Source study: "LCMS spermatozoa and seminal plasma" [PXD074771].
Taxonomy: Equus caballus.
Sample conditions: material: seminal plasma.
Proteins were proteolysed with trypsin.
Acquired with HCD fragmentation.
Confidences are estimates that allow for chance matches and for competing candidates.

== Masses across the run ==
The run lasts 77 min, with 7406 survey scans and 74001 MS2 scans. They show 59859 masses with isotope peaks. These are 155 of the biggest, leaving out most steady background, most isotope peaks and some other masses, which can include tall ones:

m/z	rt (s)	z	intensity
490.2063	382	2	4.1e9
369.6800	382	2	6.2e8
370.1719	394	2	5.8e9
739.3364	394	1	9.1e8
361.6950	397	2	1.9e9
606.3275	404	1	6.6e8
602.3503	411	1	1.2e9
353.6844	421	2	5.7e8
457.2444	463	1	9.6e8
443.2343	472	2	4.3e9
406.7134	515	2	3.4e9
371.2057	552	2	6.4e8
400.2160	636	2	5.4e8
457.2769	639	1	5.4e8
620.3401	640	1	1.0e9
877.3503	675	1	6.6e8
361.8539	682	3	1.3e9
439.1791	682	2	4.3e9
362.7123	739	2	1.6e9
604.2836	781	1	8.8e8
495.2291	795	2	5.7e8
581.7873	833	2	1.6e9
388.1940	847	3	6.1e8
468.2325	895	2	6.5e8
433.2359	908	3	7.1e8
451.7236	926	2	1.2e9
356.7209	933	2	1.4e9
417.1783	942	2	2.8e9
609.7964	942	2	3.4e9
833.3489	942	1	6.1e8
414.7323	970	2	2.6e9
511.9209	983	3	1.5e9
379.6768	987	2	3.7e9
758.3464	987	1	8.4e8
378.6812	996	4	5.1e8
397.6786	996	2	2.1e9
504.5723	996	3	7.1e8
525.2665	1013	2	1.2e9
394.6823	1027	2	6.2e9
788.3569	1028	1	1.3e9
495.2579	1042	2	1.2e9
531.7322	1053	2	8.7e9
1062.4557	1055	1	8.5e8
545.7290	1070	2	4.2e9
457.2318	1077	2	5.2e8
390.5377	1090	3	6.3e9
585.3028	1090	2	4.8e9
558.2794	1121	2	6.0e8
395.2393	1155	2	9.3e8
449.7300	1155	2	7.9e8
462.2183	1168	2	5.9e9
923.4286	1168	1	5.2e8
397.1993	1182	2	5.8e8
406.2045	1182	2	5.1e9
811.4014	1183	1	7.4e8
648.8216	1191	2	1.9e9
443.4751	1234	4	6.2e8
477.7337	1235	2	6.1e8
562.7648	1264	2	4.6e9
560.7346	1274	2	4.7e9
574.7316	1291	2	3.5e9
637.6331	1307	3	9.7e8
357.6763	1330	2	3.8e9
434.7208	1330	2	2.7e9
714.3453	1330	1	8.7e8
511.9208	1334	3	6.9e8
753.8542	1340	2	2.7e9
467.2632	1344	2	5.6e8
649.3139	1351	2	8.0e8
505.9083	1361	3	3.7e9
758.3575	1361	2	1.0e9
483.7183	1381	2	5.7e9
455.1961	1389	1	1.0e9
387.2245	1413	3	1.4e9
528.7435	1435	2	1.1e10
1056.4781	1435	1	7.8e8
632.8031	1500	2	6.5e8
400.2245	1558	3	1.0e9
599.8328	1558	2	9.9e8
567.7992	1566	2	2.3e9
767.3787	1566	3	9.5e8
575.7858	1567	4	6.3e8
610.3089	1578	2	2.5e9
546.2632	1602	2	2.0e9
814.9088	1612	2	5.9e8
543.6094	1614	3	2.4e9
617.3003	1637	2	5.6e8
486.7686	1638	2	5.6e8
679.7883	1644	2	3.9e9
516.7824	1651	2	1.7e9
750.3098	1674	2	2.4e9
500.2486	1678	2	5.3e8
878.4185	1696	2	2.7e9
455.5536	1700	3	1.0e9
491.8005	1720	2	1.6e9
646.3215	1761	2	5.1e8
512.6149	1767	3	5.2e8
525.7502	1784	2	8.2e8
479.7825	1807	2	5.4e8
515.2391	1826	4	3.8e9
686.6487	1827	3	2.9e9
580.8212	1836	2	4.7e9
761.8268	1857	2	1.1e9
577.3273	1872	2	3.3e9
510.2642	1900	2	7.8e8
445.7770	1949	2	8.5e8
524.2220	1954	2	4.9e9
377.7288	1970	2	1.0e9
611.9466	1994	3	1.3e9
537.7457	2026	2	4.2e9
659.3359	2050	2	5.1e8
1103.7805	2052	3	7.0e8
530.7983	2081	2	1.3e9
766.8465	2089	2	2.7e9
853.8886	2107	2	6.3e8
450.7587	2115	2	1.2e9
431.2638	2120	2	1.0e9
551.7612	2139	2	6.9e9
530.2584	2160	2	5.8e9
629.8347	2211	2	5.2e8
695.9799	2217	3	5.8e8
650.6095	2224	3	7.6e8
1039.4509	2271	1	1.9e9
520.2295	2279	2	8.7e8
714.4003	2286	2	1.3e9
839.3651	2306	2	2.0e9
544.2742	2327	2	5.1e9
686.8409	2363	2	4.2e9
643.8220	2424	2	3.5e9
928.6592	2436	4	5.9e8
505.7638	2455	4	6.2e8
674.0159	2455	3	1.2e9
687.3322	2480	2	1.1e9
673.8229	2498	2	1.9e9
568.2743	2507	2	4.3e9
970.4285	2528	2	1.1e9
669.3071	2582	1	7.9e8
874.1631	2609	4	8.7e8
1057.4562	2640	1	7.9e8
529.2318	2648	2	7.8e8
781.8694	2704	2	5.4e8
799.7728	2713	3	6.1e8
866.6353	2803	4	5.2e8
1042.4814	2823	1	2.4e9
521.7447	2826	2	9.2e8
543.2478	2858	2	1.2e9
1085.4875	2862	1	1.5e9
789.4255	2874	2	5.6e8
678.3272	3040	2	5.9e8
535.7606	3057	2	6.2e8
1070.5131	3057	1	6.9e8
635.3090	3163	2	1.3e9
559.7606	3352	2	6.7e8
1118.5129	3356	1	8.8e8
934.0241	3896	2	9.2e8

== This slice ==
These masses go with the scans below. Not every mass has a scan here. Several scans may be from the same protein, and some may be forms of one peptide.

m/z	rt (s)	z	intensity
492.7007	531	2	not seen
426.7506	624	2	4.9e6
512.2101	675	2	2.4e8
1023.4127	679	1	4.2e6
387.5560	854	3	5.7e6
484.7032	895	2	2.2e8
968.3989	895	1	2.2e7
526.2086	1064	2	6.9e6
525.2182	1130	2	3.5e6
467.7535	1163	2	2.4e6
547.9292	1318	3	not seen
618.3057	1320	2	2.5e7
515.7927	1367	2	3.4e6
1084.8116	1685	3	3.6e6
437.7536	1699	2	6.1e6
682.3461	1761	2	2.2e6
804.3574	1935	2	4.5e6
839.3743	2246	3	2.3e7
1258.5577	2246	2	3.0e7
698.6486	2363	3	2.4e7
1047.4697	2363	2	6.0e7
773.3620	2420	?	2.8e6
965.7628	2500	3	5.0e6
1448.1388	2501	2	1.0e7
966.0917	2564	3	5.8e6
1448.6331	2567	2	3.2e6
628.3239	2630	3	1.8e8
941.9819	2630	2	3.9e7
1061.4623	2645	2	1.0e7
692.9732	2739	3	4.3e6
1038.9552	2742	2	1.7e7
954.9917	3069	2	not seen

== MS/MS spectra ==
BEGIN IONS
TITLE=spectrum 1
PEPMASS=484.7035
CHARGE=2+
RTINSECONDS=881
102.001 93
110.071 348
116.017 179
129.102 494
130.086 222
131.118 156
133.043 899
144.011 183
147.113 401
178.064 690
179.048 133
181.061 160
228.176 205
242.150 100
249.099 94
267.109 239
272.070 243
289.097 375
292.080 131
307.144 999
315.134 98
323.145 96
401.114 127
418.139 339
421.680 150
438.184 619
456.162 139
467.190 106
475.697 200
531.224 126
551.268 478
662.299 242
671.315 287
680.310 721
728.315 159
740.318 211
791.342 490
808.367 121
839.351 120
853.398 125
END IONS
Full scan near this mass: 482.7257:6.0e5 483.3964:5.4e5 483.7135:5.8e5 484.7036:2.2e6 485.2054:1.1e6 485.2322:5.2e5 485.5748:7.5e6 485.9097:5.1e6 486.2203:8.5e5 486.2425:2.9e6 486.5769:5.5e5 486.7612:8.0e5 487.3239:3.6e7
Matched peaks: {"y1": 147.113, "y2": 307.144, "y3": 438.184, "y4": 551.268, "y5": 680.310, "y6": 808.367, "b2": 289.097, "b3": 418.139, "b4": 531.224, "y1-H2O": 129.102, "y1-NH3": 130.086, "y5-H2O": 662.299, "y6-NH3": 791.342, "b2-NH3": 272.070, "b3-NH3": 401.114, "a1": 133.043, "prec-H2O^2+": 475.697, "int. MC[Carbamidomethyl]": 292.080}
Best match: C[Carbamidomethyl]QELMC[Carbamidomethyl]K
ID confidence: 99%

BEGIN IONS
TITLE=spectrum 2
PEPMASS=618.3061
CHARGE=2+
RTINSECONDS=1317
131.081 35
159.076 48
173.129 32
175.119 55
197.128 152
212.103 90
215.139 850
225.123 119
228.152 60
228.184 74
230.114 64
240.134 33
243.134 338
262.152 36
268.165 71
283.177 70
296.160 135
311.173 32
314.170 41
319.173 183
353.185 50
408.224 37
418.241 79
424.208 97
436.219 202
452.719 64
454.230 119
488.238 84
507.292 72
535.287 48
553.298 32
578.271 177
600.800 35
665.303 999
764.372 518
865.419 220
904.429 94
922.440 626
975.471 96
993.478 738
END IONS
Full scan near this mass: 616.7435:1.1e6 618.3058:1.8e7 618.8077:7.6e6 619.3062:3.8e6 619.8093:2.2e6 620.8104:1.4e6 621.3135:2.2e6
Matched peaks: {"y1": 175.119, "y2": 262.152, "y3": 319.173, "y4": 418.241, "y5": 578.271, "y6": 665.303, "y7": 764.372, "y8": 865.419, "y9": 922.440, "y10": 993.478, "b2": 243.134, "b3": 314.170, "y8-H2O^2+": 424.208, "y9-H2O": 904.429, "y9-H2O^2+": 452.719, "y10-H2O": 975.471, "y10-H2O^2+": 488.238, "b2-H2O": 225.123, "b3-H2O": 296.160, "b4-H2O": 353.185, "b5-H2O": 454.230, "b6-H2O": 553.298, "a2": 215.139, "int. GT-CO": 131.081, "int. GT": 159.076, "int. AGT-H2O": 212.103, "int. AGT": 230.114}
Best match: ELAGTVSC[Carbamidomethyl]VGSR
ID confidence: 99%

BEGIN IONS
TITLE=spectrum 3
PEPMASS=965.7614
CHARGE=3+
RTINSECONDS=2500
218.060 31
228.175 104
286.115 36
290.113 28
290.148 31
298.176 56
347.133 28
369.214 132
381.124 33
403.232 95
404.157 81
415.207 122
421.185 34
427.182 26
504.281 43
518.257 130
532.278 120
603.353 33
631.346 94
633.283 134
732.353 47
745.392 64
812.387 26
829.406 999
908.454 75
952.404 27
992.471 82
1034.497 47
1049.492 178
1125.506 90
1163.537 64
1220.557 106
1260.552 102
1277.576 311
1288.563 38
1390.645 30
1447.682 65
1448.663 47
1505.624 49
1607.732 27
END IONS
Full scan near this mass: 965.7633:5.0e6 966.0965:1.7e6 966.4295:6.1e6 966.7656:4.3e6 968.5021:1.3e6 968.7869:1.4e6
Matched peaks: {"y2": 290.148, "y3": 403.232, "y4": 518.257, "y5": 633.283, "y6": 732.353, "y7": 829.406, "y7^2+": 415.207, "y8": 992.471, "y9": 1049.492, "y10": 1163.537, "y11": 1220.557, "y12": 1277.576, "y14": 1447.682, "b3": 298.176, "b4": 369.214, "b5": 532.278, "b6": 631.346, "b7": 745.392, "b8": 908.454, "b10": 1125.506, "b11": 1288.563, "b13": 1505.624, "y7-NH3": 812.387, "y12-NH3": 1260.552, "a5": 504.281, "a6": 603.353, "int. GC[Carbamidomethyl]": 218.060, "int. GGNG": 286.115, "int. YGC[Carbamidomethyl]": 381.124, "int. PVDD": 427.182}
Best match: SPIAYVNYGC[Carbamidomethyl]YC[Carbamidomethyl]GLGGNGYPVDDIDR
ID confidence: 99%

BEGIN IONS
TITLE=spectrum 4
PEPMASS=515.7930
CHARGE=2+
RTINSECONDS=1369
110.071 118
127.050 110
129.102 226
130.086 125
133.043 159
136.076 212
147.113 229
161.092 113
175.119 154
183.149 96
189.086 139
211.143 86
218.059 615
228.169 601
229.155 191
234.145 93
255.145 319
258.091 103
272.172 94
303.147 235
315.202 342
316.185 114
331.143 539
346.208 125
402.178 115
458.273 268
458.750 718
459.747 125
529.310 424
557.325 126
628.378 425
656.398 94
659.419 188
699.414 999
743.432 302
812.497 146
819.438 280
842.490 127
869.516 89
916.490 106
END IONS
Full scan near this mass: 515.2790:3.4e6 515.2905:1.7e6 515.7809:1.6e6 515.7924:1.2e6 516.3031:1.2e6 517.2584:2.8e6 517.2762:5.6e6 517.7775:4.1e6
Matched peaks: {"y1": 147.113, "y3": 315.202, "y5": 557.325, "y6": 656.398, "y7": 743.432, "y8": 842.490, "b2": 189.086, "y1-H2O": 129.102, "y1-NH3": 130.086, "a2": 161.092}
Best match: TSVSVLEPAK
ID confidence: 99%
Looks chimeric with: C[Carbamidomethyl]GIAVAPVSR (2+), giving y1 175.119, b2 218.059, b3 331.143, b4 402.178, y4 458.273, y5 529.310, y6 628.378, y7 699.414, y8 812.497, y9 869.516

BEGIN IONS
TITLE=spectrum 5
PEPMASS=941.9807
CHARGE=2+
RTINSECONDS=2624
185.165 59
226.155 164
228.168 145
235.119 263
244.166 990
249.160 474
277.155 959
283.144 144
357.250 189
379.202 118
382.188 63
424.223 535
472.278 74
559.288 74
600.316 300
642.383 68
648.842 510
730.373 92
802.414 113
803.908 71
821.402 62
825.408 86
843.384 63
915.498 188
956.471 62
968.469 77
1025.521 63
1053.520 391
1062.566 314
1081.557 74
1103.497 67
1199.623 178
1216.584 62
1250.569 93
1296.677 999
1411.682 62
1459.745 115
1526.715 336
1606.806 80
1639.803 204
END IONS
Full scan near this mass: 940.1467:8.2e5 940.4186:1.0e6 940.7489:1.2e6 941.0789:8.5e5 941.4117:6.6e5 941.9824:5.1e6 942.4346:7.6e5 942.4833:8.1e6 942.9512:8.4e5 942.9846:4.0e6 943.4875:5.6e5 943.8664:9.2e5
Matched peaks: {"y2": 244.166, "y3": 357.250, "y4": 472.278, "y6": 642.383, "y7": 802.414, "y8": 915.498, "y9": 1062.566, "y10": 1199.623, "y10^2+": 600.316, "y11": 1296.677, "y11^2+": 648.842, "y12": 1459.745, "y12^2+": 730.373, "y13": 1606.806, "y13^2+": 803.908, "b2": 277.155, "b3": 424.223, "b6": 821.402, "b7": 968.469, "b8": 1081.557, "b11": 1411.682, "b12": 1526.715, "b13": 1639.803, "y2-H2O": 226.155, "a2": 249.160, "int. PH": 235.119, "int. PHF": 382.188}
Best match: YLFYPHFLC[Carbamidomethyl]GIDLPK
ID confidence: 99%

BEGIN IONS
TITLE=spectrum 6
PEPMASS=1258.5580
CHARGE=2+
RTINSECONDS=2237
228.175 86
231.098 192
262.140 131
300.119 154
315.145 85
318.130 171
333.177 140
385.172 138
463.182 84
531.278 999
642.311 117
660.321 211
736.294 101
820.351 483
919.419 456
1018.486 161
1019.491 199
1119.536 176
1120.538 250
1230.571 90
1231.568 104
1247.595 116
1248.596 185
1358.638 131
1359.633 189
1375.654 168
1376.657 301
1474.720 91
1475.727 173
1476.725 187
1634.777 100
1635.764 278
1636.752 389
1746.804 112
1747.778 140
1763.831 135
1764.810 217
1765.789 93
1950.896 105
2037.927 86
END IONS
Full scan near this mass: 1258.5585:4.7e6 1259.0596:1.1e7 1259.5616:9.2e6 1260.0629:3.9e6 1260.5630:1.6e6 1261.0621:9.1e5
Matched peaks: {"y2": 262.140, "y3": 333.177, "y5": 531.278, "y6": 660.321, "y7": 820.351, "y8": 919.419, "y9": 1018.486, "y10": 1119.536, "y11": 1247.595, "y12": 1375.654, "y13": 1474.720, "b2": 231.098, "b3": 318.130, "y6-H2O": 642.311, "y11-NH3": 1230.571, "y12-NH3": 1358.638, "b3-H2O": 300.119, "b4-H2O": 463.182, "b6-H2O": 736.294, "int. WQ": 315.145, "int. PTAD": 385.172, "y9 iso1": 1019.491, "y11-NH3 iso1": 1231.568, "y12-NH3 iso1": 1359.633}
Best match: TESYSWQC[Carbamidomethyl]VQQTVVC[Carbamidomethyl]EPTADK
ID confidence: 99%

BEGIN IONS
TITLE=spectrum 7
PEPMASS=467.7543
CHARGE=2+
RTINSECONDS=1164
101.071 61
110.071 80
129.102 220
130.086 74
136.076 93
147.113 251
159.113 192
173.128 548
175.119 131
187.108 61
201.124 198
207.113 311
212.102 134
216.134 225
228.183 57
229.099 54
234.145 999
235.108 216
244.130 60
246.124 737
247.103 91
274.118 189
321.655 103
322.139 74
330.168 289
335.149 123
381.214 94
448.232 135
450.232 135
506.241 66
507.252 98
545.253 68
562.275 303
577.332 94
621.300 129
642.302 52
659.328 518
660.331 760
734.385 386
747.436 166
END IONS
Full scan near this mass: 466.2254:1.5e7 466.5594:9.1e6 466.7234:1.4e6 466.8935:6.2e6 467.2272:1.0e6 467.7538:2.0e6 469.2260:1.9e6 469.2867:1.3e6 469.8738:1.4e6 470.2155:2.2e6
Matched peaks: {"y1": 147.113, "y4": 507.252, "y5": 621.300, "y6": 734.385, "b2": 201.124, "y1-H2O": 129.102, "y1-NH3": 130.086, "a2": 173.128}
Best match: TVLNSC[Carbamidomethyl]LK
ID confidence: 99%

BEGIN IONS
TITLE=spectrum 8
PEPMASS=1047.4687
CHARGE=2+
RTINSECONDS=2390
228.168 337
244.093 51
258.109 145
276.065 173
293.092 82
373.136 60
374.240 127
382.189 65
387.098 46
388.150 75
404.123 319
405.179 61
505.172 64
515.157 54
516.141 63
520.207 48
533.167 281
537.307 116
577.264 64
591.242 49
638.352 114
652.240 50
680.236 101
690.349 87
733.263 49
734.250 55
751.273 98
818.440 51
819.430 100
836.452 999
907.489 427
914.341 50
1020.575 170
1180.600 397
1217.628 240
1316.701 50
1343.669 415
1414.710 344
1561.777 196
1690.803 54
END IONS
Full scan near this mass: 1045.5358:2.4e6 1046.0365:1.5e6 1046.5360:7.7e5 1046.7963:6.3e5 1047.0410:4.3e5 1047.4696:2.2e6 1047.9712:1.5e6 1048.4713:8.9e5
Matched peaks: {"y3": 374.240, "y4": 537.307, "y5": 638.352, "y7": 836.452, "y8": 907.489, "y9": 1020.575, "y10": 1180.600, "y11": 1343.669, "y12": 1414.710, "y13": 1561.777, "y14": 1690.803, "b2": 276.065, "b3": 404.123, "b4": 533.167, "b5": 680.236, "b6": 751.273, "b7": 914.341, "y7-H2O": 818.440, "y7-NH3": 819.430, "b3-NH3": 387.098, "b4-H2O": 515.157, "b4-NH3": 516.141, "b6-H2O": 733.263, "b6-NH3": 734.250, "a4": 505.172, "a5": 652.240, "int. DQ": 244.093, "int. QE": 258.109, "int. DQE": 373.136, "int. QEF": 405.179, "int. DQEF": 520.207, "int. PTTYN": 577.264, "int. PTTYNL": 690.349}
Best match: C[Carbamidomethyl]DQEFAYC[Carbamidomethyl]LAPTTYNLK
ID confidence: 99%

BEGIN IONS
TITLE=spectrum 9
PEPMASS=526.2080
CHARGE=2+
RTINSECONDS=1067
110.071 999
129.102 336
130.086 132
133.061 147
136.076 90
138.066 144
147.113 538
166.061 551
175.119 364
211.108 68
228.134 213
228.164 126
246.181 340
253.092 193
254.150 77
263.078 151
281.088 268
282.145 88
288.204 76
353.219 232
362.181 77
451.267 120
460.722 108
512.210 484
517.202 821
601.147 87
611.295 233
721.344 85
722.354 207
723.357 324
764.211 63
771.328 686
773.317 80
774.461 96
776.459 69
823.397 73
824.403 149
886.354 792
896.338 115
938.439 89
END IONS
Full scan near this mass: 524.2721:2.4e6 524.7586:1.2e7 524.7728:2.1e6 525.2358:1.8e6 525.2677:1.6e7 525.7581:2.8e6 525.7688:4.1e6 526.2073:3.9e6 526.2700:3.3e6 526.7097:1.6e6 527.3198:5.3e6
Matched peaks: {"y1": 175.119, "y2": 288.204, "y3": 451.267, "y4": 611.295, "y5": 771.328, "y6": 886.354, "b1": 166.061, "b2": 281.088, "b4": 601.147, "b5": 764.211, "b2-H2O": 263.078, "a1": 138.066, "a2": 253.092, "prec-H2O^2+": 517.202, "imm. H": 110.071, "imm. Y": 136.076}
Best match: [Formyl]-HDC[Carbamidomethyl]C[Carbamidomethyl]YIR
ID confidence: 90%

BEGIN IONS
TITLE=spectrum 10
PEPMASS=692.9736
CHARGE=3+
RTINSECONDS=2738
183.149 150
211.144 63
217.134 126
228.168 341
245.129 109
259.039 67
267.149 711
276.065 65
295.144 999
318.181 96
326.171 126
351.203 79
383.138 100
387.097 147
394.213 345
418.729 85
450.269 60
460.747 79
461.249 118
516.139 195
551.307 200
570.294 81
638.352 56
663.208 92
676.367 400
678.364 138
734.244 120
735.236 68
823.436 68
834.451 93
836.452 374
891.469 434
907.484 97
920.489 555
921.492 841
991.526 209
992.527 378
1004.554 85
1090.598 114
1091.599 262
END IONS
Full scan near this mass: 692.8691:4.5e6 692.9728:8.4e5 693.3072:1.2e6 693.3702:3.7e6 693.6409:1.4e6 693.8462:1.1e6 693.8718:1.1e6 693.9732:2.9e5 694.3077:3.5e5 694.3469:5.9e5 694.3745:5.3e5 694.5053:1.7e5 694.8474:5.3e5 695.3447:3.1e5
Matched peaks: {"y5": 638.352, "y7": 836.452, "y7^2+": 418.729, "y8": 907.484, "b2": 259.039, "b3": 387.097, "b4": 516.139, "b5": 663.208, "b6": 734.244}
Best match: C[Pyro-carbamidomethyl]DQEFAYC[Carbamidomethyl]LAPTTYNLK
ID confidence: 40%

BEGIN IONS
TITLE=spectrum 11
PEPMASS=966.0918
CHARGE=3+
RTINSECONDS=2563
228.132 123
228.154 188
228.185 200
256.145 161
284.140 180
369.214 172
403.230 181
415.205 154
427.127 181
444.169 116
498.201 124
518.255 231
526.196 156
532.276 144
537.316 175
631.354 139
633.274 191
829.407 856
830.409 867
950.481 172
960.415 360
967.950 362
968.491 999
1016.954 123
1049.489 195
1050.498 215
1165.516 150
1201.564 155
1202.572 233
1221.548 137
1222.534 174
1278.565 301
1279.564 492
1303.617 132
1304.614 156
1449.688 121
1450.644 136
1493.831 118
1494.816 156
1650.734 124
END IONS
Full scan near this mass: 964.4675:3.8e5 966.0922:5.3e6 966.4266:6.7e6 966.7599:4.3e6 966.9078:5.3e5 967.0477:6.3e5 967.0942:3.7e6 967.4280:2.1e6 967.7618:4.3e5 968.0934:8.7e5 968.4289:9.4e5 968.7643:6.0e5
Relative to scan 3, the neutral mass is about 0.99 Da heavier. Shared peaks include that scan's b5, b6, y3, y4, y5, y7, y7^2+ and y9. Shifted by that mass: scan 3's y11 to 1221.548, y12 to 1278.565.
Matched peaks: {"y3": 403.230, "y4": 518.255, "y5": 633.274, "y7": 829.407, "y7^2+": 415.205, "y9": 1049.489, "y11": 1221.548, "y12": 1278.565, "b4": 369.214, "b5": 532.276, "b6": 631.354, "prec-NH3^3+": 960.415, "y7 iso1": 830.409, "y9 iso1": 1050.498}
Best match: SPIAYVNYGC[Carbamidomethyl]YC[Carbamidomethyl]GLGGN[Deamidated]GYPVDDIDR
ID confidence: 90%

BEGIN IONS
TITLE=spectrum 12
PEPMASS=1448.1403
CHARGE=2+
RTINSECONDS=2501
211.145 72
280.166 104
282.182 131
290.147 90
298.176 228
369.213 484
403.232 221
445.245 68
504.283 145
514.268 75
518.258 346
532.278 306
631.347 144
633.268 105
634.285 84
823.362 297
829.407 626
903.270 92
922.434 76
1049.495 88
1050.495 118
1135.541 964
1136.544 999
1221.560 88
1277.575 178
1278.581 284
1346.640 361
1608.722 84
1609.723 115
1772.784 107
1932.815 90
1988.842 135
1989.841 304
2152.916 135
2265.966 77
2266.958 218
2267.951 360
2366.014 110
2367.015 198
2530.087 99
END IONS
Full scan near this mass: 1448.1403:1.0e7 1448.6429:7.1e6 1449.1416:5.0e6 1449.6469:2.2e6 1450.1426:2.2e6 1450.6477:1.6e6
Same neutral mass as scan 3, at another charge and at about the same time. Recurring here: that scan's b5, b6, y2, y3, y4, y7, y9 and y12.
Matched peaks: {"y2": 290.147, "y3": 403.232, "y4": 518.258, "y7": 829.407, "y9": 1049.495, "y12": 1277.575, "b3": 298.176, "b4": 369.213, "b5": 532.278, "b6": 631.347, "b3-H2O": 280.166, "b5-H2O": 514.268, "a5": 504.283, "int. PIA": 282.182, "int. PIAY": 445.245}
Best match: SPIAYVNYGC[Carbamidomethyl]YC[Carbamidomethyl]GLGGNGYPVDDIDR
ID confidence: 90%

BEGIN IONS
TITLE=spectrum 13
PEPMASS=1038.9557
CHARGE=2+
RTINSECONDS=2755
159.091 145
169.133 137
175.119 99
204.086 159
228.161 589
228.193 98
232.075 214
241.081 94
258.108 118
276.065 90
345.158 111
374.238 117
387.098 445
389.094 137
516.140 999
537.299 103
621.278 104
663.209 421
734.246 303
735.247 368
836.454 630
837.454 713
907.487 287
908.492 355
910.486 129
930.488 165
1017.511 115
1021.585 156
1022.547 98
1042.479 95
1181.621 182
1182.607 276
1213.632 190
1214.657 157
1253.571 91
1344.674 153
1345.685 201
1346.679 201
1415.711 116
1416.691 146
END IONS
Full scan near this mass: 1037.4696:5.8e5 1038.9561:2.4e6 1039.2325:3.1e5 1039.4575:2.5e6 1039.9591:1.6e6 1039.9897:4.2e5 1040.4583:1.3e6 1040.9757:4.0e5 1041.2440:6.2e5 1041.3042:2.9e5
Compared with scan 8, the neutral mass is about 17.03 Da lighter. Shared peaks include scan 8's b2, y3, y4, y7 and y8. Shifted by that mass: that scan's b3 to 387.098, b4 to 516.140, b5 to 663.209, b6 to 734.246.
Matched peaks: {"y3": 374.238, "y4": 537.299, "y7": 836.454, "y8": 907.487, "b2": 276.065, "b3": 387.098, "b4": 516.140, "b5": 663.209, "b6": 734.246, "int. C[Carbamidomethyl]LA": 345.158}
Best match: C[Carbamidomethyl]DQ[Ammonia-loss]EFAYC[Carbamidomethyl]LAPTTYNLK
ID confidence: 75%

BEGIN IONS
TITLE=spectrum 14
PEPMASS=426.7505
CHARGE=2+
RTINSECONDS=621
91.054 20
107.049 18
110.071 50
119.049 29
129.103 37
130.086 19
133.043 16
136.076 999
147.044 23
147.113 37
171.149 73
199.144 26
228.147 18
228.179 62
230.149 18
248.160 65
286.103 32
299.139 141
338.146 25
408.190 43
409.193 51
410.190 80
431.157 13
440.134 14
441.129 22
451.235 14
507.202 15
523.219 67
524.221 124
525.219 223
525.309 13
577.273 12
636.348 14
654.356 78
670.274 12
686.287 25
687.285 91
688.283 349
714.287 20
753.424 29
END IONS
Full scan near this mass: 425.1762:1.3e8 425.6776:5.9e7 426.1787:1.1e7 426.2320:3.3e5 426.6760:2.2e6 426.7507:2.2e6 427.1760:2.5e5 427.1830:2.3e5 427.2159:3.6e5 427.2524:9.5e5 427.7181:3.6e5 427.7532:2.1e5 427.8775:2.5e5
Matched peaks: {"y1": 147.113, "y5": 525.309, "y6": 654.356, "y7": 753.424, "b2": 199.144, "y1-H2O": 129.103, "y1-NH3": 130.086, "y6-H2O": 636.348, "a2": 171.149, "imm. H": 110.071}
Best match: VVEAHIGK
ID confidence: 90%

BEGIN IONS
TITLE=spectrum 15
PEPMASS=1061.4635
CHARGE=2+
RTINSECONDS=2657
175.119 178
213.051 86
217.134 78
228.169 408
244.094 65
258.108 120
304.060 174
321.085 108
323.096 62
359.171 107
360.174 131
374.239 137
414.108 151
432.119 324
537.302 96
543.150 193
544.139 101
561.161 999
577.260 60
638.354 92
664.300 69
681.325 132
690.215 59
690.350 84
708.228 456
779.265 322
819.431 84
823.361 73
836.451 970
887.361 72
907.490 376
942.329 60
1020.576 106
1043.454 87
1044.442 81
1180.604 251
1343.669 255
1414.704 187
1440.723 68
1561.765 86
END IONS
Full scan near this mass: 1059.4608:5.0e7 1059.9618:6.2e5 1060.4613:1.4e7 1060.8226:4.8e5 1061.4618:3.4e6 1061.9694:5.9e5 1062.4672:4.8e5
Compared with scan 8, the neutral mass is about 27.99 Da heavier. Recurring here: that scan's y5, y7, y8, y9, y10, y11, y12 and y13. Moved by the same mass: that scan's b2 to 304.060, b3 to 432.119, b4 to 561.161, b5 to 708.228, b6 to 779.265.
Matched peaks: {"y3": 374.239, "y4": 537.302, "y5": 638.354, "y7": 836.451, "y8": 907.490, "y9": 1020.576, "y10": 1180.604, "y11": 1343.669, "y12": 1414.704, "y13": 1561.765, "b2": 304.060, "b3": 432.119, "b4": 561.161, "b5": 708.228, "b6": 779.265, "b7": 942.329, "y7-NH3": 819.431, "b3-H2O": 414.108, "b4-H2O": 543.150, "b4-NH3": 544.139, "b5-H2O": 690.215, "int. DQ": 244.094, "int. QE": 258.108, "int. PTTYN": 577.260, "int. PTTYNL": 690.350}
Best match: [Formyl]-C[Carbamidomethyl]DQEFAYC[Carbamidomethyl]LAPTTYNLK
ID confidence: 80%

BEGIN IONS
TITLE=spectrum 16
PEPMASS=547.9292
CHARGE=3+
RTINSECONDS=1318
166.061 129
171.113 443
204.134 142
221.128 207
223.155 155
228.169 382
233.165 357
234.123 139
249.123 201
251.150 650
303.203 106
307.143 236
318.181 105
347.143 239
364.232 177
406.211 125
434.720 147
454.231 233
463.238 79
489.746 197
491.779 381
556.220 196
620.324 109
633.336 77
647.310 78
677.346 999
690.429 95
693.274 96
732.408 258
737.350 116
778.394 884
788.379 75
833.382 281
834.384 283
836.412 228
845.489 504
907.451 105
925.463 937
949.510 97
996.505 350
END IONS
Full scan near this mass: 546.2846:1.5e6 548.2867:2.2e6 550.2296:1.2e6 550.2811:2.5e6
Matched peaks: {"y6": 737.350, "y7": 836.412, "y8": 949.510, "b5": 556.220, "b6": 693.274, "b6^2+": 347.143}
Best match: HSEAMHIVESC[Carbamidomethyl]TLK
ID confidence: 90%

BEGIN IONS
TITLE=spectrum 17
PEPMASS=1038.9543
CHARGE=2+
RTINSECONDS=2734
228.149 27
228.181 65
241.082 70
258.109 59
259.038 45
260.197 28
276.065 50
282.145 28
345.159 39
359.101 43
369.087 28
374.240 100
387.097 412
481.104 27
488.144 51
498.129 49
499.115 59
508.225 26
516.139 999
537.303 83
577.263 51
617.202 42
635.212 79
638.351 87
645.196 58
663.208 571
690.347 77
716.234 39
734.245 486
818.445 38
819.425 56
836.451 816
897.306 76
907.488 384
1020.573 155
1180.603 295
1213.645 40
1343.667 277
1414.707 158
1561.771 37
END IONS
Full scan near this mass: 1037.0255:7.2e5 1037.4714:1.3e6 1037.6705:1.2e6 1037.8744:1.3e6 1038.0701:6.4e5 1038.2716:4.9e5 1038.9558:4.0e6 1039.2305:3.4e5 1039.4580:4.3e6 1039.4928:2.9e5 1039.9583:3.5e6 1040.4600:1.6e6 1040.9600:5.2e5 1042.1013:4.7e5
Relative to scan 8, the neutral mass is about 17.03 Da lighter. Shared peaks include that scan's y5, y7, y8, y9, y10, y11, y12 and y13. Moved by the same mass: that scan's b3 to 387.097, b4 to 516.139, b5 to 663.208, b6 to 734.245, b7 to 897.306.
Matched peaks: {"y2": 260.197, "y3": 374.240, "y4": 537.303, "y5": 638.351, "y7": 836.451, "y8": 907.488, "y9": 1020.573, "y10": 1180.603, "y11": 1343.667, "y12": 1414.707, "y13": 1561.771, "b2": 276.065, "b3": 387.097, "b4": 516.139, "b5": 663.208, "b6": 734.245, "b7": 897.306, "y7-H2O": 818.445, "y7-NH3": 819.425, "b3-H2O": 369.087, "b4-H2O": 498.129, "b4-NH3": 499.115, "b5-H2O": 645.196, "b6-H2O": 716.234, "a3": 359.101, "a4": 488.144, "a5": 635.212, "int. Q[Ammonia-loss]E": 241.082, "int. C[Carbamidomethyl]LA": 345.159, "int. AYC[Carbamidomethyl]L": 508.225, "int. PTTYN": 577.263, "int. PTTYNL": 690.347}
Best match: C[Carbamidomethyl]DQ[Ammonia-loss]EFAYC[Carbamidomethyl]LAPTTYNLK
ID confidence: 75%

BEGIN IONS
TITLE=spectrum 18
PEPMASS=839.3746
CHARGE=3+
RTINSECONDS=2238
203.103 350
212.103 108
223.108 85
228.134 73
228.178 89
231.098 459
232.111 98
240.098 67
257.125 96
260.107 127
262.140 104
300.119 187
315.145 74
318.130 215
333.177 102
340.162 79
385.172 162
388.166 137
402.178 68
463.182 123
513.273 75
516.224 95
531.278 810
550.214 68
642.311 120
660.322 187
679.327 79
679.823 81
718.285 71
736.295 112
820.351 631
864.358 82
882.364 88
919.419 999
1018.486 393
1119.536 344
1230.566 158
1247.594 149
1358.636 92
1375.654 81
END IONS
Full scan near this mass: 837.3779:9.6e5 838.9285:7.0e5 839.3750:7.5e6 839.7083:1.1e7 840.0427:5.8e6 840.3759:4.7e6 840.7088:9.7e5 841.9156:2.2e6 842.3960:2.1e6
The same neutral mass as scan 6, at another charge and at about the same time. Shared peaks include scan 6's y5, y6, y7, y8, y9, y10, y11 and y12.
Matched peaks: {"y2": 262.140, "y3": 333.177, "y5": 531.278, "y6": 660.322, "y7": 820.351, "y8": 919.419, "y9": 1018.486, "y10": 1119.536, "y11": 1247.594, "y12": 1375.654, "b2": 231.098, "b3": 318.130, "b7": 882.364, "y6-H2O": 642.311, "y11-NH3": 1230.566, "y12-NH3": 1358.636, "y12-H2O^2+": 679.327, "y12-NH3^2+": 679.823, "b3-H2O": 300.119, "b4-H2O": 463.182, "b5-H2O": 550.214, "b6-H2O": 736.295, "b7-H2O": 864.358, "a2": 203.103, "int. VQ": 228.134, "int. C[Carbamidomethyl]V-CO": 232.111, "int. QQ": 257.125, "int. C[Carbamidomethyl]V": 260.107, "int. WQ": 315.145, "int. PTAD": 385.172, "int. QC[Carbamidomethyl]V": 388.166, "int. SWQ": 402.178, "int. QC[Carbamidomethyl]VQ": 516.224}
Best match: TESYSWQC[Carbamidomethyl]VQQTVVC[Carbamidomethyl]EPTADK
ID confidence: 99%

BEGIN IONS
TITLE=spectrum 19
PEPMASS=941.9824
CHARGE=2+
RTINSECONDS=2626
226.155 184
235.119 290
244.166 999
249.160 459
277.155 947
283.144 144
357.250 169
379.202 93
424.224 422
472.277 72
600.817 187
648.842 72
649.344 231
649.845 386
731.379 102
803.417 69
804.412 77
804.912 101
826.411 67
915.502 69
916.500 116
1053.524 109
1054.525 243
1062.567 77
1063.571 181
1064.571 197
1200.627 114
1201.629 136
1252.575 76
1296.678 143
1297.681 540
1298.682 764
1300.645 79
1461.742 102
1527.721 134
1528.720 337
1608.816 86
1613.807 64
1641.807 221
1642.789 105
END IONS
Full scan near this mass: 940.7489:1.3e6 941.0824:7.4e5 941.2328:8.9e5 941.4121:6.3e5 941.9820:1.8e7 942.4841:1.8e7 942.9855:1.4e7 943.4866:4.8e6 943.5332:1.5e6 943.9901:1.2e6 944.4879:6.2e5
Same precursor as scan 5 and at about the same time. The peaks in common include scan 5's b3, y2, y3, y4, y8, y9, y11 and y11^2+.
Matched peaks: {"y2": 244.166, "y3": 357.250, "y4": 472.277, "y8": 915.502, "y9": 1062.567, "y11": 1296.678, "y11^2+": 648.842, "b2": 277.155, "b3": 424.224, "y2-H2O": 226.155, "a2": 249.160}
Best match: YLFYPHFLC[Carbamidomethyl]GIDLPK
ID confidence: 99%

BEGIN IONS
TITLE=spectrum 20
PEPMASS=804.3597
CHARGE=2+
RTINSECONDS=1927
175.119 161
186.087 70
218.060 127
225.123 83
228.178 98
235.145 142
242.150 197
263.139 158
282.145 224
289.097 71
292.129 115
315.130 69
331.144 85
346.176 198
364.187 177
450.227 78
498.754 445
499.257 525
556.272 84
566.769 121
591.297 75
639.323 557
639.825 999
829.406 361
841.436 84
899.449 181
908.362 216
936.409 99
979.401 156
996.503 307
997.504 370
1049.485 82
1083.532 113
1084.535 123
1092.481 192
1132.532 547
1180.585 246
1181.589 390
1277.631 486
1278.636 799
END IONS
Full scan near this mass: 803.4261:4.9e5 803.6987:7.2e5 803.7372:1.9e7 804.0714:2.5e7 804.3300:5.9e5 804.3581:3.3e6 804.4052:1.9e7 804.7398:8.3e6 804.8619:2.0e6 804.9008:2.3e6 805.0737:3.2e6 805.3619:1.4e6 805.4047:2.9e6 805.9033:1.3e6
Against scan 3, the neutral mass is about 1287.56 Da lighter. The peaks in common include that scan's y7 and y9. Moved by the same mass: scan 3's b13 to 218.060 (b2 here).
Matched peaks: {"y1": 175.119, "y7": 829.406, "y9": 1049.485, "b2": 218.060, "b3": 331.144}
Best match: C[Carbamidomethyl]GLGGNGYPVDDIDR
ID confidence: 80%

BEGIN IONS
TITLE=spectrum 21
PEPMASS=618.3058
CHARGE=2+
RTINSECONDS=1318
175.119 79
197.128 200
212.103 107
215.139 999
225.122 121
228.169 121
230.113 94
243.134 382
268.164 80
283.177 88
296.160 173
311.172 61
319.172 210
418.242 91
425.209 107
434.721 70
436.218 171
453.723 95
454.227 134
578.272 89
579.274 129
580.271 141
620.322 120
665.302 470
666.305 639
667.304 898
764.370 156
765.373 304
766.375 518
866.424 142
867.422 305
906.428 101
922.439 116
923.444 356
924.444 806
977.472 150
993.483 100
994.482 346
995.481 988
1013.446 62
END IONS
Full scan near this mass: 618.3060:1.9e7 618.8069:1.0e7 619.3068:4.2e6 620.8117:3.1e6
Same precursor as scan 2 and at about the same time. Shared peaks include that scan's y1, y3, y4, y5, y6, y7, y9 and y10.
Matched peaks: {"y1": 175.119, "y3": 319.172, "y4": 418.242, "y5": 578.272, "y6": 665.302, "y7": 764.370, "y9": 922.439, "y10": 993.483, "b2": 243.134, "b2-H2O": 225.122, "b3-H2O": 296.160, "b5-H2O": 454.227, "a2": 215.139, "int. AGT-H2O": 212.103, "int. AGT": 230.113}
Best match: ELAGTVSC[Carbamidomethyl]VGSR
ID confidence: 99%

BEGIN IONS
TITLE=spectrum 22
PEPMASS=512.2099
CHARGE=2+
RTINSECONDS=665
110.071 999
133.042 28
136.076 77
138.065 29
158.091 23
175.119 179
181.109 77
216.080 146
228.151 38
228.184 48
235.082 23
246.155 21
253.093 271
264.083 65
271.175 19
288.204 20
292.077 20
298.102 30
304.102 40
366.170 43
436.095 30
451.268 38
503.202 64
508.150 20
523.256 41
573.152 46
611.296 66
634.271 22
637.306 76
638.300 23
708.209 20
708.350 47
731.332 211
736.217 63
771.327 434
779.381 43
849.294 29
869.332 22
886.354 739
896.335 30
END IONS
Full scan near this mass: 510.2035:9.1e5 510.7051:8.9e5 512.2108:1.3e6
Relative to scan 9, this peptide measures about 28.00 Da lighter. The peaks in common include that scan's y1, y2, y3, y4, y5 and y6. Moved by the same mass: that scan's b2 to 253.093, b4 to 573.152, b5 to 736.217.
Matched peaks: {"y1": 175.119, "y2": 288.204, "y3": 451.268, "y4": 611.296, "y5": 771.327, "y6": 886.354, "b2": 253.093, "b4": 573.152, "b5": 736.217, "b6": 849.294, "y1-NH3": 158.091, "y2-NH3": 271.175, "y6-NH3": 869.332, "b2-H2O": 235.082, "prec-H2O^2+": 503.202, "int. DC[Carbamidomethyl]C[Carbamidomethyl]": 436.095, "imm. H": 110.071, "imm. C(cam)": 133.042, "imm. Y": 136.076}
Best match: HDC[Carbamidomethyl]C[Carbamidomethyl]YIR
ID confidence: 99%

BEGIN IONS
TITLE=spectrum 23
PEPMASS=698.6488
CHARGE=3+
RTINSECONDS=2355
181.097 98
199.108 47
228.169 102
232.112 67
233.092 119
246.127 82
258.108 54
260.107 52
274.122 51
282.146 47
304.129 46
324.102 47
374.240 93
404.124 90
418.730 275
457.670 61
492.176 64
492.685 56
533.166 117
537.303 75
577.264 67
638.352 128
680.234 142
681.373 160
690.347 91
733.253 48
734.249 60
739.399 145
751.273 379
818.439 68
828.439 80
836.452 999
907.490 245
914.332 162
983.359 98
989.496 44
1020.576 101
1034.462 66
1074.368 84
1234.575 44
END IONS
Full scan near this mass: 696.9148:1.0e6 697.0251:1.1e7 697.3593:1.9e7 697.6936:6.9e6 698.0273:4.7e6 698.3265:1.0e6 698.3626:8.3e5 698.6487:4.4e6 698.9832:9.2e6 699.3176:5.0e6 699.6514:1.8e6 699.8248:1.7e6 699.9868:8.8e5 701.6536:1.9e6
The same neutral mass as scan 8, in a different charge state. Recurring here: that scan's b6, b7, y3, y4, y5, y7, y8 and y9.
Matched peaks: {"y3": 374.240, "y4": 537.303, "y5": 638.352, "y6": 739.399, "y7": 836.452, "y7^2+": 418.730, "y8": 907.490, "y9": 1020.576, "b3": 404.124, "b4": 533.166, "b5": 680.234, "b6": 751.273, "b7": 914.332, "b8": 1074.368, "y7-H2O": 818.439, "b6-NH3": 734.249, "int. PT-H2O": 181.097, "int. PT": 199.108, "int. C[Carbamidomethyl]L-CO": 246.127, "int. QE": 258.108, "int. C[Carbamidomethyl]L": 274.122, "int. YC[Carbamidomethyl]": 324.102, "int. PTTYN": 577.264, "int. PTTYNL": 690.347}
Best match: C[Carbamidomethyl]DQEFAYC[Carbamidomethyl]LAPTTYNLK
ID confidence: 99%

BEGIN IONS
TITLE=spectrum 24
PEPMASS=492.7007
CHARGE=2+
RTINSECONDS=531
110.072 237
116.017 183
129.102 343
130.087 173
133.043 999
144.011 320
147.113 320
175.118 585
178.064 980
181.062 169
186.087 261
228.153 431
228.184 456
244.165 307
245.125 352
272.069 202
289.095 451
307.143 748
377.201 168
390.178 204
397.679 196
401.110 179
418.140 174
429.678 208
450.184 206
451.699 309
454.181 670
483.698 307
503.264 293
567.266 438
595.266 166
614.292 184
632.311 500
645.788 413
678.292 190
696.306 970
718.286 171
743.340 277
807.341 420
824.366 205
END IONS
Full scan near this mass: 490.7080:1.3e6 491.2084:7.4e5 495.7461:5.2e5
Against scan 1, this peptide measures about 15.99 Da heavier. Shared peaks include scan 1's b2, b3, y1 and y2. Shifted by that mass: that scan's y3 to 454.181, y4 to 567.266, y5 to 696.306, y6 to 824.366.
Matched peaks: {"y1": 147.113, "y2": 307.143, "y3": 454.181, "y4": 567.266, "y5": 696.306, "y6": 824.366, "b2": 289.095, "b3": 418.140, "y1-H2O": 129.102, "y1-NH3": 130.087, "y3-CH4SO": 390.178, "y4-CH4SO": 503.264, "y5-CH4SO": 632.311, "y5-H2O": 678.292, "y6-NH3": 807.341, "b2-NH3": 272.069, "b3-NH3": 401.110, "a1": 133.043, "prec-H2O^2+": 483.698}
Best match: C[Carbamidomethyl]QELM[Oxidation]C[Carbamidomethyl]K
ID confidence: 99%

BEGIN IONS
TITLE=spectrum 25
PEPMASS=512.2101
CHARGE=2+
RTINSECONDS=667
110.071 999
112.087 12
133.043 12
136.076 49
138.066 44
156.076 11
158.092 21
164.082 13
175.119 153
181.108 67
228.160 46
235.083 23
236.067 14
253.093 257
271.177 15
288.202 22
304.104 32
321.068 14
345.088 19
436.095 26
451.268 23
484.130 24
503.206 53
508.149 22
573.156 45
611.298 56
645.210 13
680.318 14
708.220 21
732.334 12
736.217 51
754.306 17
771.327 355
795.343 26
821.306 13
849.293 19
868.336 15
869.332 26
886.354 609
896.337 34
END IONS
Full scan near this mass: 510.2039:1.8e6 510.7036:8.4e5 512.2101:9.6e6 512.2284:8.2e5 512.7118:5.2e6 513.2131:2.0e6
Same precursor as scan 22 and at about the same time. Recurring here: scan 22's b5, b6, y1, y2, y3, y4, y5 and y6.
Matched peaks: {"y1": 175.119, "y2": 288.202, "y3": 451.268, "y4": 611.298, "y5": 771.327, "y6": 886.354, "b2": 253.093, "b4": 573.156, "b5": 736.217, "b6": 849.293, "y1-NH3": 158.092, "y2-NH3": 271.177, "y5-NH3": 754.306, "y6-H2O": 868.336, "y6-NH3": 869.332, "b2-H2O": 235.083, "a5": 708.220, "a6": 821.306, "prec-H2O^2+": 503.206, "int. C[Carbamidomethyl]C[Carbamidomethyl]": 321.068, "int. DC[Carbamidomethyl]C[Carbamidomethyl]": 436.095, "int. C[Carbamidomethyl]C[Carbamidomethyl]Y": 484.130, "imm. H": 110.071, "imm. R-NH3": 112.087, "imm. C(cam)": 133.043, "imm. Y": 136.076}
Best match: HDC[Carbamidomethyl]C[Carbamidomethyl]YIR
ID confidence: 99%

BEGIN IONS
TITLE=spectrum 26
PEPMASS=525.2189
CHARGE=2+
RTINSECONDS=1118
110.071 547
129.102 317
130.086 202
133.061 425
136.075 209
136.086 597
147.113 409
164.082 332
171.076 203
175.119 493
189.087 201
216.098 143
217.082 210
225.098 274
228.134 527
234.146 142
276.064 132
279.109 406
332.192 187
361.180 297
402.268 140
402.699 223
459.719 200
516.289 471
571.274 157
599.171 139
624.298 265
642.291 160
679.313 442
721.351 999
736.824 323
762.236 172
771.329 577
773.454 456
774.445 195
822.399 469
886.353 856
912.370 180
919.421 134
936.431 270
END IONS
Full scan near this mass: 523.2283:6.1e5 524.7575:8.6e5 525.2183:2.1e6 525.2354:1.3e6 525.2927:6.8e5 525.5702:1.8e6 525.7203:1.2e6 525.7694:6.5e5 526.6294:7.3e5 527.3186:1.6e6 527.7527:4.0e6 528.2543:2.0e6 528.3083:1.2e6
Against scan 25, this peptide measures about 26.02 Da heavier. The peaks in common include that scan's y1, y5 and y6. Moved by the same mass: that scan's b2 to 279.109, b4 to 599.171, b5 to 762.236.
Matched peaks: {"y1": 175.119, "y5": 771.329, "y6": 886.353, "b1": 164.082, "b2": 279.109, "b4": 599.171, "b5": 762.236, "a1": 136.086, "imm. H": 110.071, "imm. Y": 136.075}
Best match: [Delta:H(2)C(2)]-HDC[Carbamidomethyl]C[Carbamidomethyl]YIR
ID confidence: 65%

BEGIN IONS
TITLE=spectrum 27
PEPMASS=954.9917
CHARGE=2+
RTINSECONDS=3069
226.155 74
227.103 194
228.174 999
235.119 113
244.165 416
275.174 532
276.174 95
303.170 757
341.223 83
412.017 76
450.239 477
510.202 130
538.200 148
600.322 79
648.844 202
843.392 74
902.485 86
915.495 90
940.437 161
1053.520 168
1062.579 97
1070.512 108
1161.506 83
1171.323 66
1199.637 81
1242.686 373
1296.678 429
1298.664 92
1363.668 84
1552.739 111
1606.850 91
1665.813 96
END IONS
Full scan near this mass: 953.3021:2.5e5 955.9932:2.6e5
Against scan 19, this peptide measures about 26.02 Da heavier. Shared peaks include scan 19's y2, y8, y9, y11 and y11^2+. Moved by the same mass: that scan's b2 to 303.170, b3 to 450.239.
Matched peaks: {"y2": 244.165, "y8": 915.495, "y9": 1062.579, "y10": 1199.637, "y10^2+": 600.322, "y11": 1296.678, "y11^2+": 648.844, "b2": 303.170, "b3": 450.239, "b12": 1552.739, "b13": 1665.813, "y2-H2O": 226.155, "a2": 275.174, "int. PH": 235.119}
Best match: [Delta:H(2)C(2)]-YLFYPHFLC[Carbamidomethyl]GIDLPK
ID confidence: 85%

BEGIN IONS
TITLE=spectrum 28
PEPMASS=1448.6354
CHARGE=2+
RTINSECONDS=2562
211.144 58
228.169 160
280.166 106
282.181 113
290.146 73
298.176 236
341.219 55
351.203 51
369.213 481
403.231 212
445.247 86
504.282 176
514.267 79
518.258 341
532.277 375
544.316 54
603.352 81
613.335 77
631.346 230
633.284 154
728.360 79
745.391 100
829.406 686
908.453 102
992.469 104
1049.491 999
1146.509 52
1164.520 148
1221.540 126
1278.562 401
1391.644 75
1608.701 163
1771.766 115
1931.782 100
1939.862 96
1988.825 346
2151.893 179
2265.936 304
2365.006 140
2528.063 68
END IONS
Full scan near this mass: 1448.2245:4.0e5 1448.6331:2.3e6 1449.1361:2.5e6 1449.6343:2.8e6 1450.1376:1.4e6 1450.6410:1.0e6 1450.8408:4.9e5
The same neutral mass as scan 11, at another charge and at about the same time. The peaks in common include that scan's b6, y3, y4, y5, y7, y9, y11 and y12.
Matched peaks: {"y2": 290.146, "y3": 403.231, "y4": 518.258, "y5": 633.284, "y7": 829.406, "y8": 992.469, "y9": 1049.491, "y10": 1164.520, "y11": 1221.540, "y12": 1278.562, "y13": 1391.644, "y15": 1608.701, "y16": 1771.766, "y17": 1931.782, "y18": 1988.825, "y19": 2151.893, "y20": 2265.936, "y21": 2365.006, "y22": 2528.063, "b3": 298.176, "b4": 369.213, "b5": 532.277, "b6": 631.346, "b7": 745.391, "b8": 908.453, "y10-H2O": 1146.509, "b3-H2O": 280.166, "b4-H2O": 351.203, "b5-H2O": 514.267, "b6-H2O": 613.335, "b7-NH3": 728.360, "a4": 341.219, "a5": 504.282, "a6": 603.352, "int. PI": 211.144, "int. PIA": 282.181, "int. PIAY": 445.247, "int. PIAYV": 544.316}
Best match: SPIAYVNYGC[Carbamidomethyl]YC[Carbamidomethyl]GLGGN[Deamidated]GYPVDDIDR
ID confidence: 99%

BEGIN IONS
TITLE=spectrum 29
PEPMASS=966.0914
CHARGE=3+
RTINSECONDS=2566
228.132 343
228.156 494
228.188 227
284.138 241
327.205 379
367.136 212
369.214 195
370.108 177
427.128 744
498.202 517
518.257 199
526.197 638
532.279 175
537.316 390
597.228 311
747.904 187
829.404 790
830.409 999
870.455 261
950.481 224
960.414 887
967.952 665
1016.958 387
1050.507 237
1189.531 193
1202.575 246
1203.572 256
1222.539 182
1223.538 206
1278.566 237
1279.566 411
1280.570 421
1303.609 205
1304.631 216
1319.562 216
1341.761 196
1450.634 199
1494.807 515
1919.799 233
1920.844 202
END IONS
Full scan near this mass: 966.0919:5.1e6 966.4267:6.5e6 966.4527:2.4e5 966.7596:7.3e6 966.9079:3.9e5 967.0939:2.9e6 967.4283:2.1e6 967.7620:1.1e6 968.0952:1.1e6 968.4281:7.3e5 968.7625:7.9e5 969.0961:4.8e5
The same precursor as scan 11 and at about the same time. Shared peaks include scan 11's b4, b5, y4, y7 and y12.
Matched peaks: {"y4": 518.257, "y7": 829.404, "y12": 1278.566, "b4": 369.214, "b5": 532.279, "prec-NH3^3+": 960.414}
Best match: SPIAYVNYGC[Carbamidomethyl]YC[Carbamidomethyl]GLGGN[Deamidated]GYPVDDIDR
ID confidence: 55%

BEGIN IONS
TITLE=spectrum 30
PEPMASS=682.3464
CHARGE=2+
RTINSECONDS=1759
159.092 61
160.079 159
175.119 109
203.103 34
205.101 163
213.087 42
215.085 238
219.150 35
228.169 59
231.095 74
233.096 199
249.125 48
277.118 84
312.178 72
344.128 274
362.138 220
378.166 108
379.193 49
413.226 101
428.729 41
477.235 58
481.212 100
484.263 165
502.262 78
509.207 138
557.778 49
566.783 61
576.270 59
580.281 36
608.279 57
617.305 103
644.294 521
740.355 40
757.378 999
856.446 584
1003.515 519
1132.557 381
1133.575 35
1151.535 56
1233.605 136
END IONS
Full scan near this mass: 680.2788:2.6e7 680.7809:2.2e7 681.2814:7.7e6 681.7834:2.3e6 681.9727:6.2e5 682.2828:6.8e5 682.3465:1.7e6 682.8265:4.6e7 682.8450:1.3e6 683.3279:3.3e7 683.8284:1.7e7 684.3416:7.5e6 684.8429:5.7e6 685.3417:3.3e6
Matched peaks: {"y1": 175.119, "y10": 1151.535, "y10^2+": 576.270, "y5-NH3": 608.279}
Best match: VIPDSVQESSFR
ID confidence: 60%
Looks chimeric with: MTEFVLC[Carbamidomethyl]ATHR (2+), giving b2 233.096, y2 312.178, b3 362.138, y3 413.226, y4 484.263, b4 509.207, y5 644.294, y6 757.378, y7 856.446, y8 1003.515, y9 1132.557, y10 1233.605

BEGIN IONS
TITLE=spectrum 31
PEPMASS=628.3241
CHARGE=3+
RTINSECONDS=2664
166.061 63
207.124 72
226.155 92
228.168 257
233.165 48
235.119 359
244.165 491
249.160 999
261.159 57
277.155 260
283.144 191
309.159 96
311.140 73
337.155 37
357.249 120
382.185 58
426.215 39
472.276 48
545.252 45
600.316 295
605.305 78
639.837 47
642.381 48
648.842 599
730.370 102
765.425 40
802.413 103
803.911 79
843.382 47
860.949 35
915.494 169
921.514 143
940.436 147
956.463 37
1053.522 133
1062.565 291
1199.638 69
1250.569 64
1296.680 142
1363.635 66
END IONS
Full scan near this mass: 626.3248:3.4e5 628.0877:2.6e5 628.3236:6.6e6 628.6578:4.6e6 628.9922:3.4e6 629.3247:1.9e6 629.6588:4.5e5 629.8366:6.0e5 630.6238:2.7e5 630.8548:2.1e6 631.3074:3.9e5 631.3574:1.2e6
The same neutral mass as scan 19, at another charge. Shared peaks include scan 19's b2, y2, y3, y4, y8, y9, y11 and y11^2+.
Matched peaks: {"y2": 244.165, "y3": 357.249, "y4": 472.276, "y6": 642.381, "y7": 802.413, "y8": 915.494, "y9": 1062.565, "y10^2+": 600.316, "y11": 1296.680, "y11^2+": 648.842, "y12^2+": 730.370, "y13^2+": 803.911, "b2": 277.155, "y2-H2O": 226.155, "y11-H2O^2+": 639.837, "a2": 249.160, "int. PH-CO": 207.124, "int. LF-CO": 233.165, "int. PH": 235.119, "int. LF": 261.159, "int. FY-CO": 283.144, "int. FY": 311.140, "int. PHF": 382.185, "int. FYPH": 545.252}
Best match: YLFYPHFLC[Carbamidomethyl]GIDLPK
ID confidence: 99%

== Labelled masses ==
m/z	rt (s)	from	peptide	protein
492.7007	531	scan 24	C[Carbamidomethyl]QELM[Oxidation]C[Carbamidomethyl]K	PLA2G10
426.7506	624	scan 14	VVEAHIGK	Mucin 4, cell surface associated (A0A5F5PJL2)
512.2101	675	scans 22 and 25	HDC[Carbamidomethyl]C[Carbamidomethyl]YIR	PLA2G10
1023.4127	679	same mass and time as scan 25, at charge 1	HDC[Carbamidomethyl]C[Carbamidomethyl]YIR	PLA2G10
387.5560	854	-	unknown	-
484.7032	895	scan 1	C[Carbamidomethyl]QELMC[Carbamidomethyl]K	PLA2G10
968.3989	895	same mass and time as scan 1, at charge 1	C[Carbamidomethyl]QELMC[Carbamidomethyl]K	PLA2G10
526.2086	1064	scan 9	[Formyl]-HDC[Carbamidomethyl]C[Carbamidomethyl]YIR	PLA2G10
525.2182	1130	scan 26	[Delta:H(2)C(2)]-HDC[Carbamidomethyl]C[Carbamidomethyl]YIR (uncertain)	PLA2G10, if the peptide is right
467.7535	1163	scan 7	TVLNSC[Carbamidomethyl]LK	ROS1
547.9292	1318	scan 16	HSEAMHIVESC[Carbamidomethyl]TLK	ROS1
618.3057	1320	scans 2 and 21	ELAGTVSC[Carbamidomethyl]VGSR	PLA2G10
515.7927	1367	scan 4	TSVSVLEPAK	ROS1
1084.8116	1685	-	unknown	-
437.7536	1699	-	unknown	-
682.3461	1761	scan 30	VIPDSVQESSFR (uncertain)	ROS1, if the peptide is right
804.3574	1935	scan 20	C[Carbamidomethyl]GLGGNGYPVDDIDR (uncertain)	PLA2G10, if the peptide is right
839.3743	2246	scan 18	TESYSWQC[Carbamidomethyl]VQQTVVC[Carbamidomethyl]EPTADK	PLA2G10
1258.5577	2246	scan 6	TESYSWQC[Carbamidomethyl]VQQTVVC[Carbamidomethyl]EPTADK	PLA2G10
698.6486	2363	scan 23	C[Carbamidomethyl]DQEFAYC[Carbamidomethyl]LAPTTYNLK	PLA2G10
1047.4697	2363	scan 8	C[Carbamidomethyl]DQEFAYC[Carbamidomethyl]LAPTTYNLK	PLA2G10
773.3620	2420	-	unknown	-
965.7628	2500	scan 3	SPIAYVNYGC[Carbamidomethyl]YC[Carbamidomethyl]GLGGNGYPVDDIDR	PLA2G10
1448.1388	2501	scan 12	SPIAYVNYGC[Carbamidomethyl]YC[Carbamidomethyl]GLGGNGYPVDDIDR	PLA2G10
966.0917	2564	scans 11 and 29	SPIAYVNYGC[Carbamidomethyl]YC[Carbamidomethyl]GLGGN[Deamidated]GYPVDDIDR	PLA2G10
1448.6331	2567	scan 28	SPIAYVNYGC[Carbamidomethyl]YC[Carbamidomethyl]GLGGN[Deamidated]GYPVDDIDR	PLA2G10
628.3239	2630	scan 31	YLFYPHFLC[Carbamidomethyl]GIDLPK	PLA2G10
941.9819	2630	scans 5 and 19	YLFYPHFLC[Carbamidomethyl]GIDLPK	PLA2G10
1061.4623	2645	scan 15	[Formyl]-C[Carbamidomethyl]DQEFAYC[Carbamidomethyl]LAPTTYNLK (uncertain)	PLA2G10, if the peptide is right
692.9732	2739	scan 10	C[Pyro-carbamidomethyl]DQEFAYC[Carbamidomethyl]LAPTTYNLK (only a guess)	PLA2G10, if the peptide is right
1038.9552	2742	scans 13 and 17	C[Carbamidomethyl]DQ[Ammonia-loss]EFAYC[Carbamidomethyl]LAPTTYNLK (uncertain)	PLA2G10, if the peptide is right
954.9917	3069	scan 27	[Delta:H(2)C(2)]-YLFYPHFLC[Carbamidomethyl]GIDLPK	PLA2G10

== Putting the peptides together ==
- Scans 1, 2, 3, 5, 6, 8, 9, 11, 12, 18, 19, 21, 22, 23, 24, 25, 27, 28 and 31: 7 peptides of Phospholipase A2 (PLA2G10, F6YIJ4). These scans cover residues 103-140, 145-151 and 161-220 of its 225 residues. Scans 10, 13, 15, 17, 20, 26 and 29 may belong here too.
- Scans 4, 7 and 16: 3 peptides of Tyrosine-protein kinase receptor (ROS1, F6XJD0). These scans cover residues 28-35, 452-465 and 908-917 of its 2342 residues. Scan 30 may belong here too.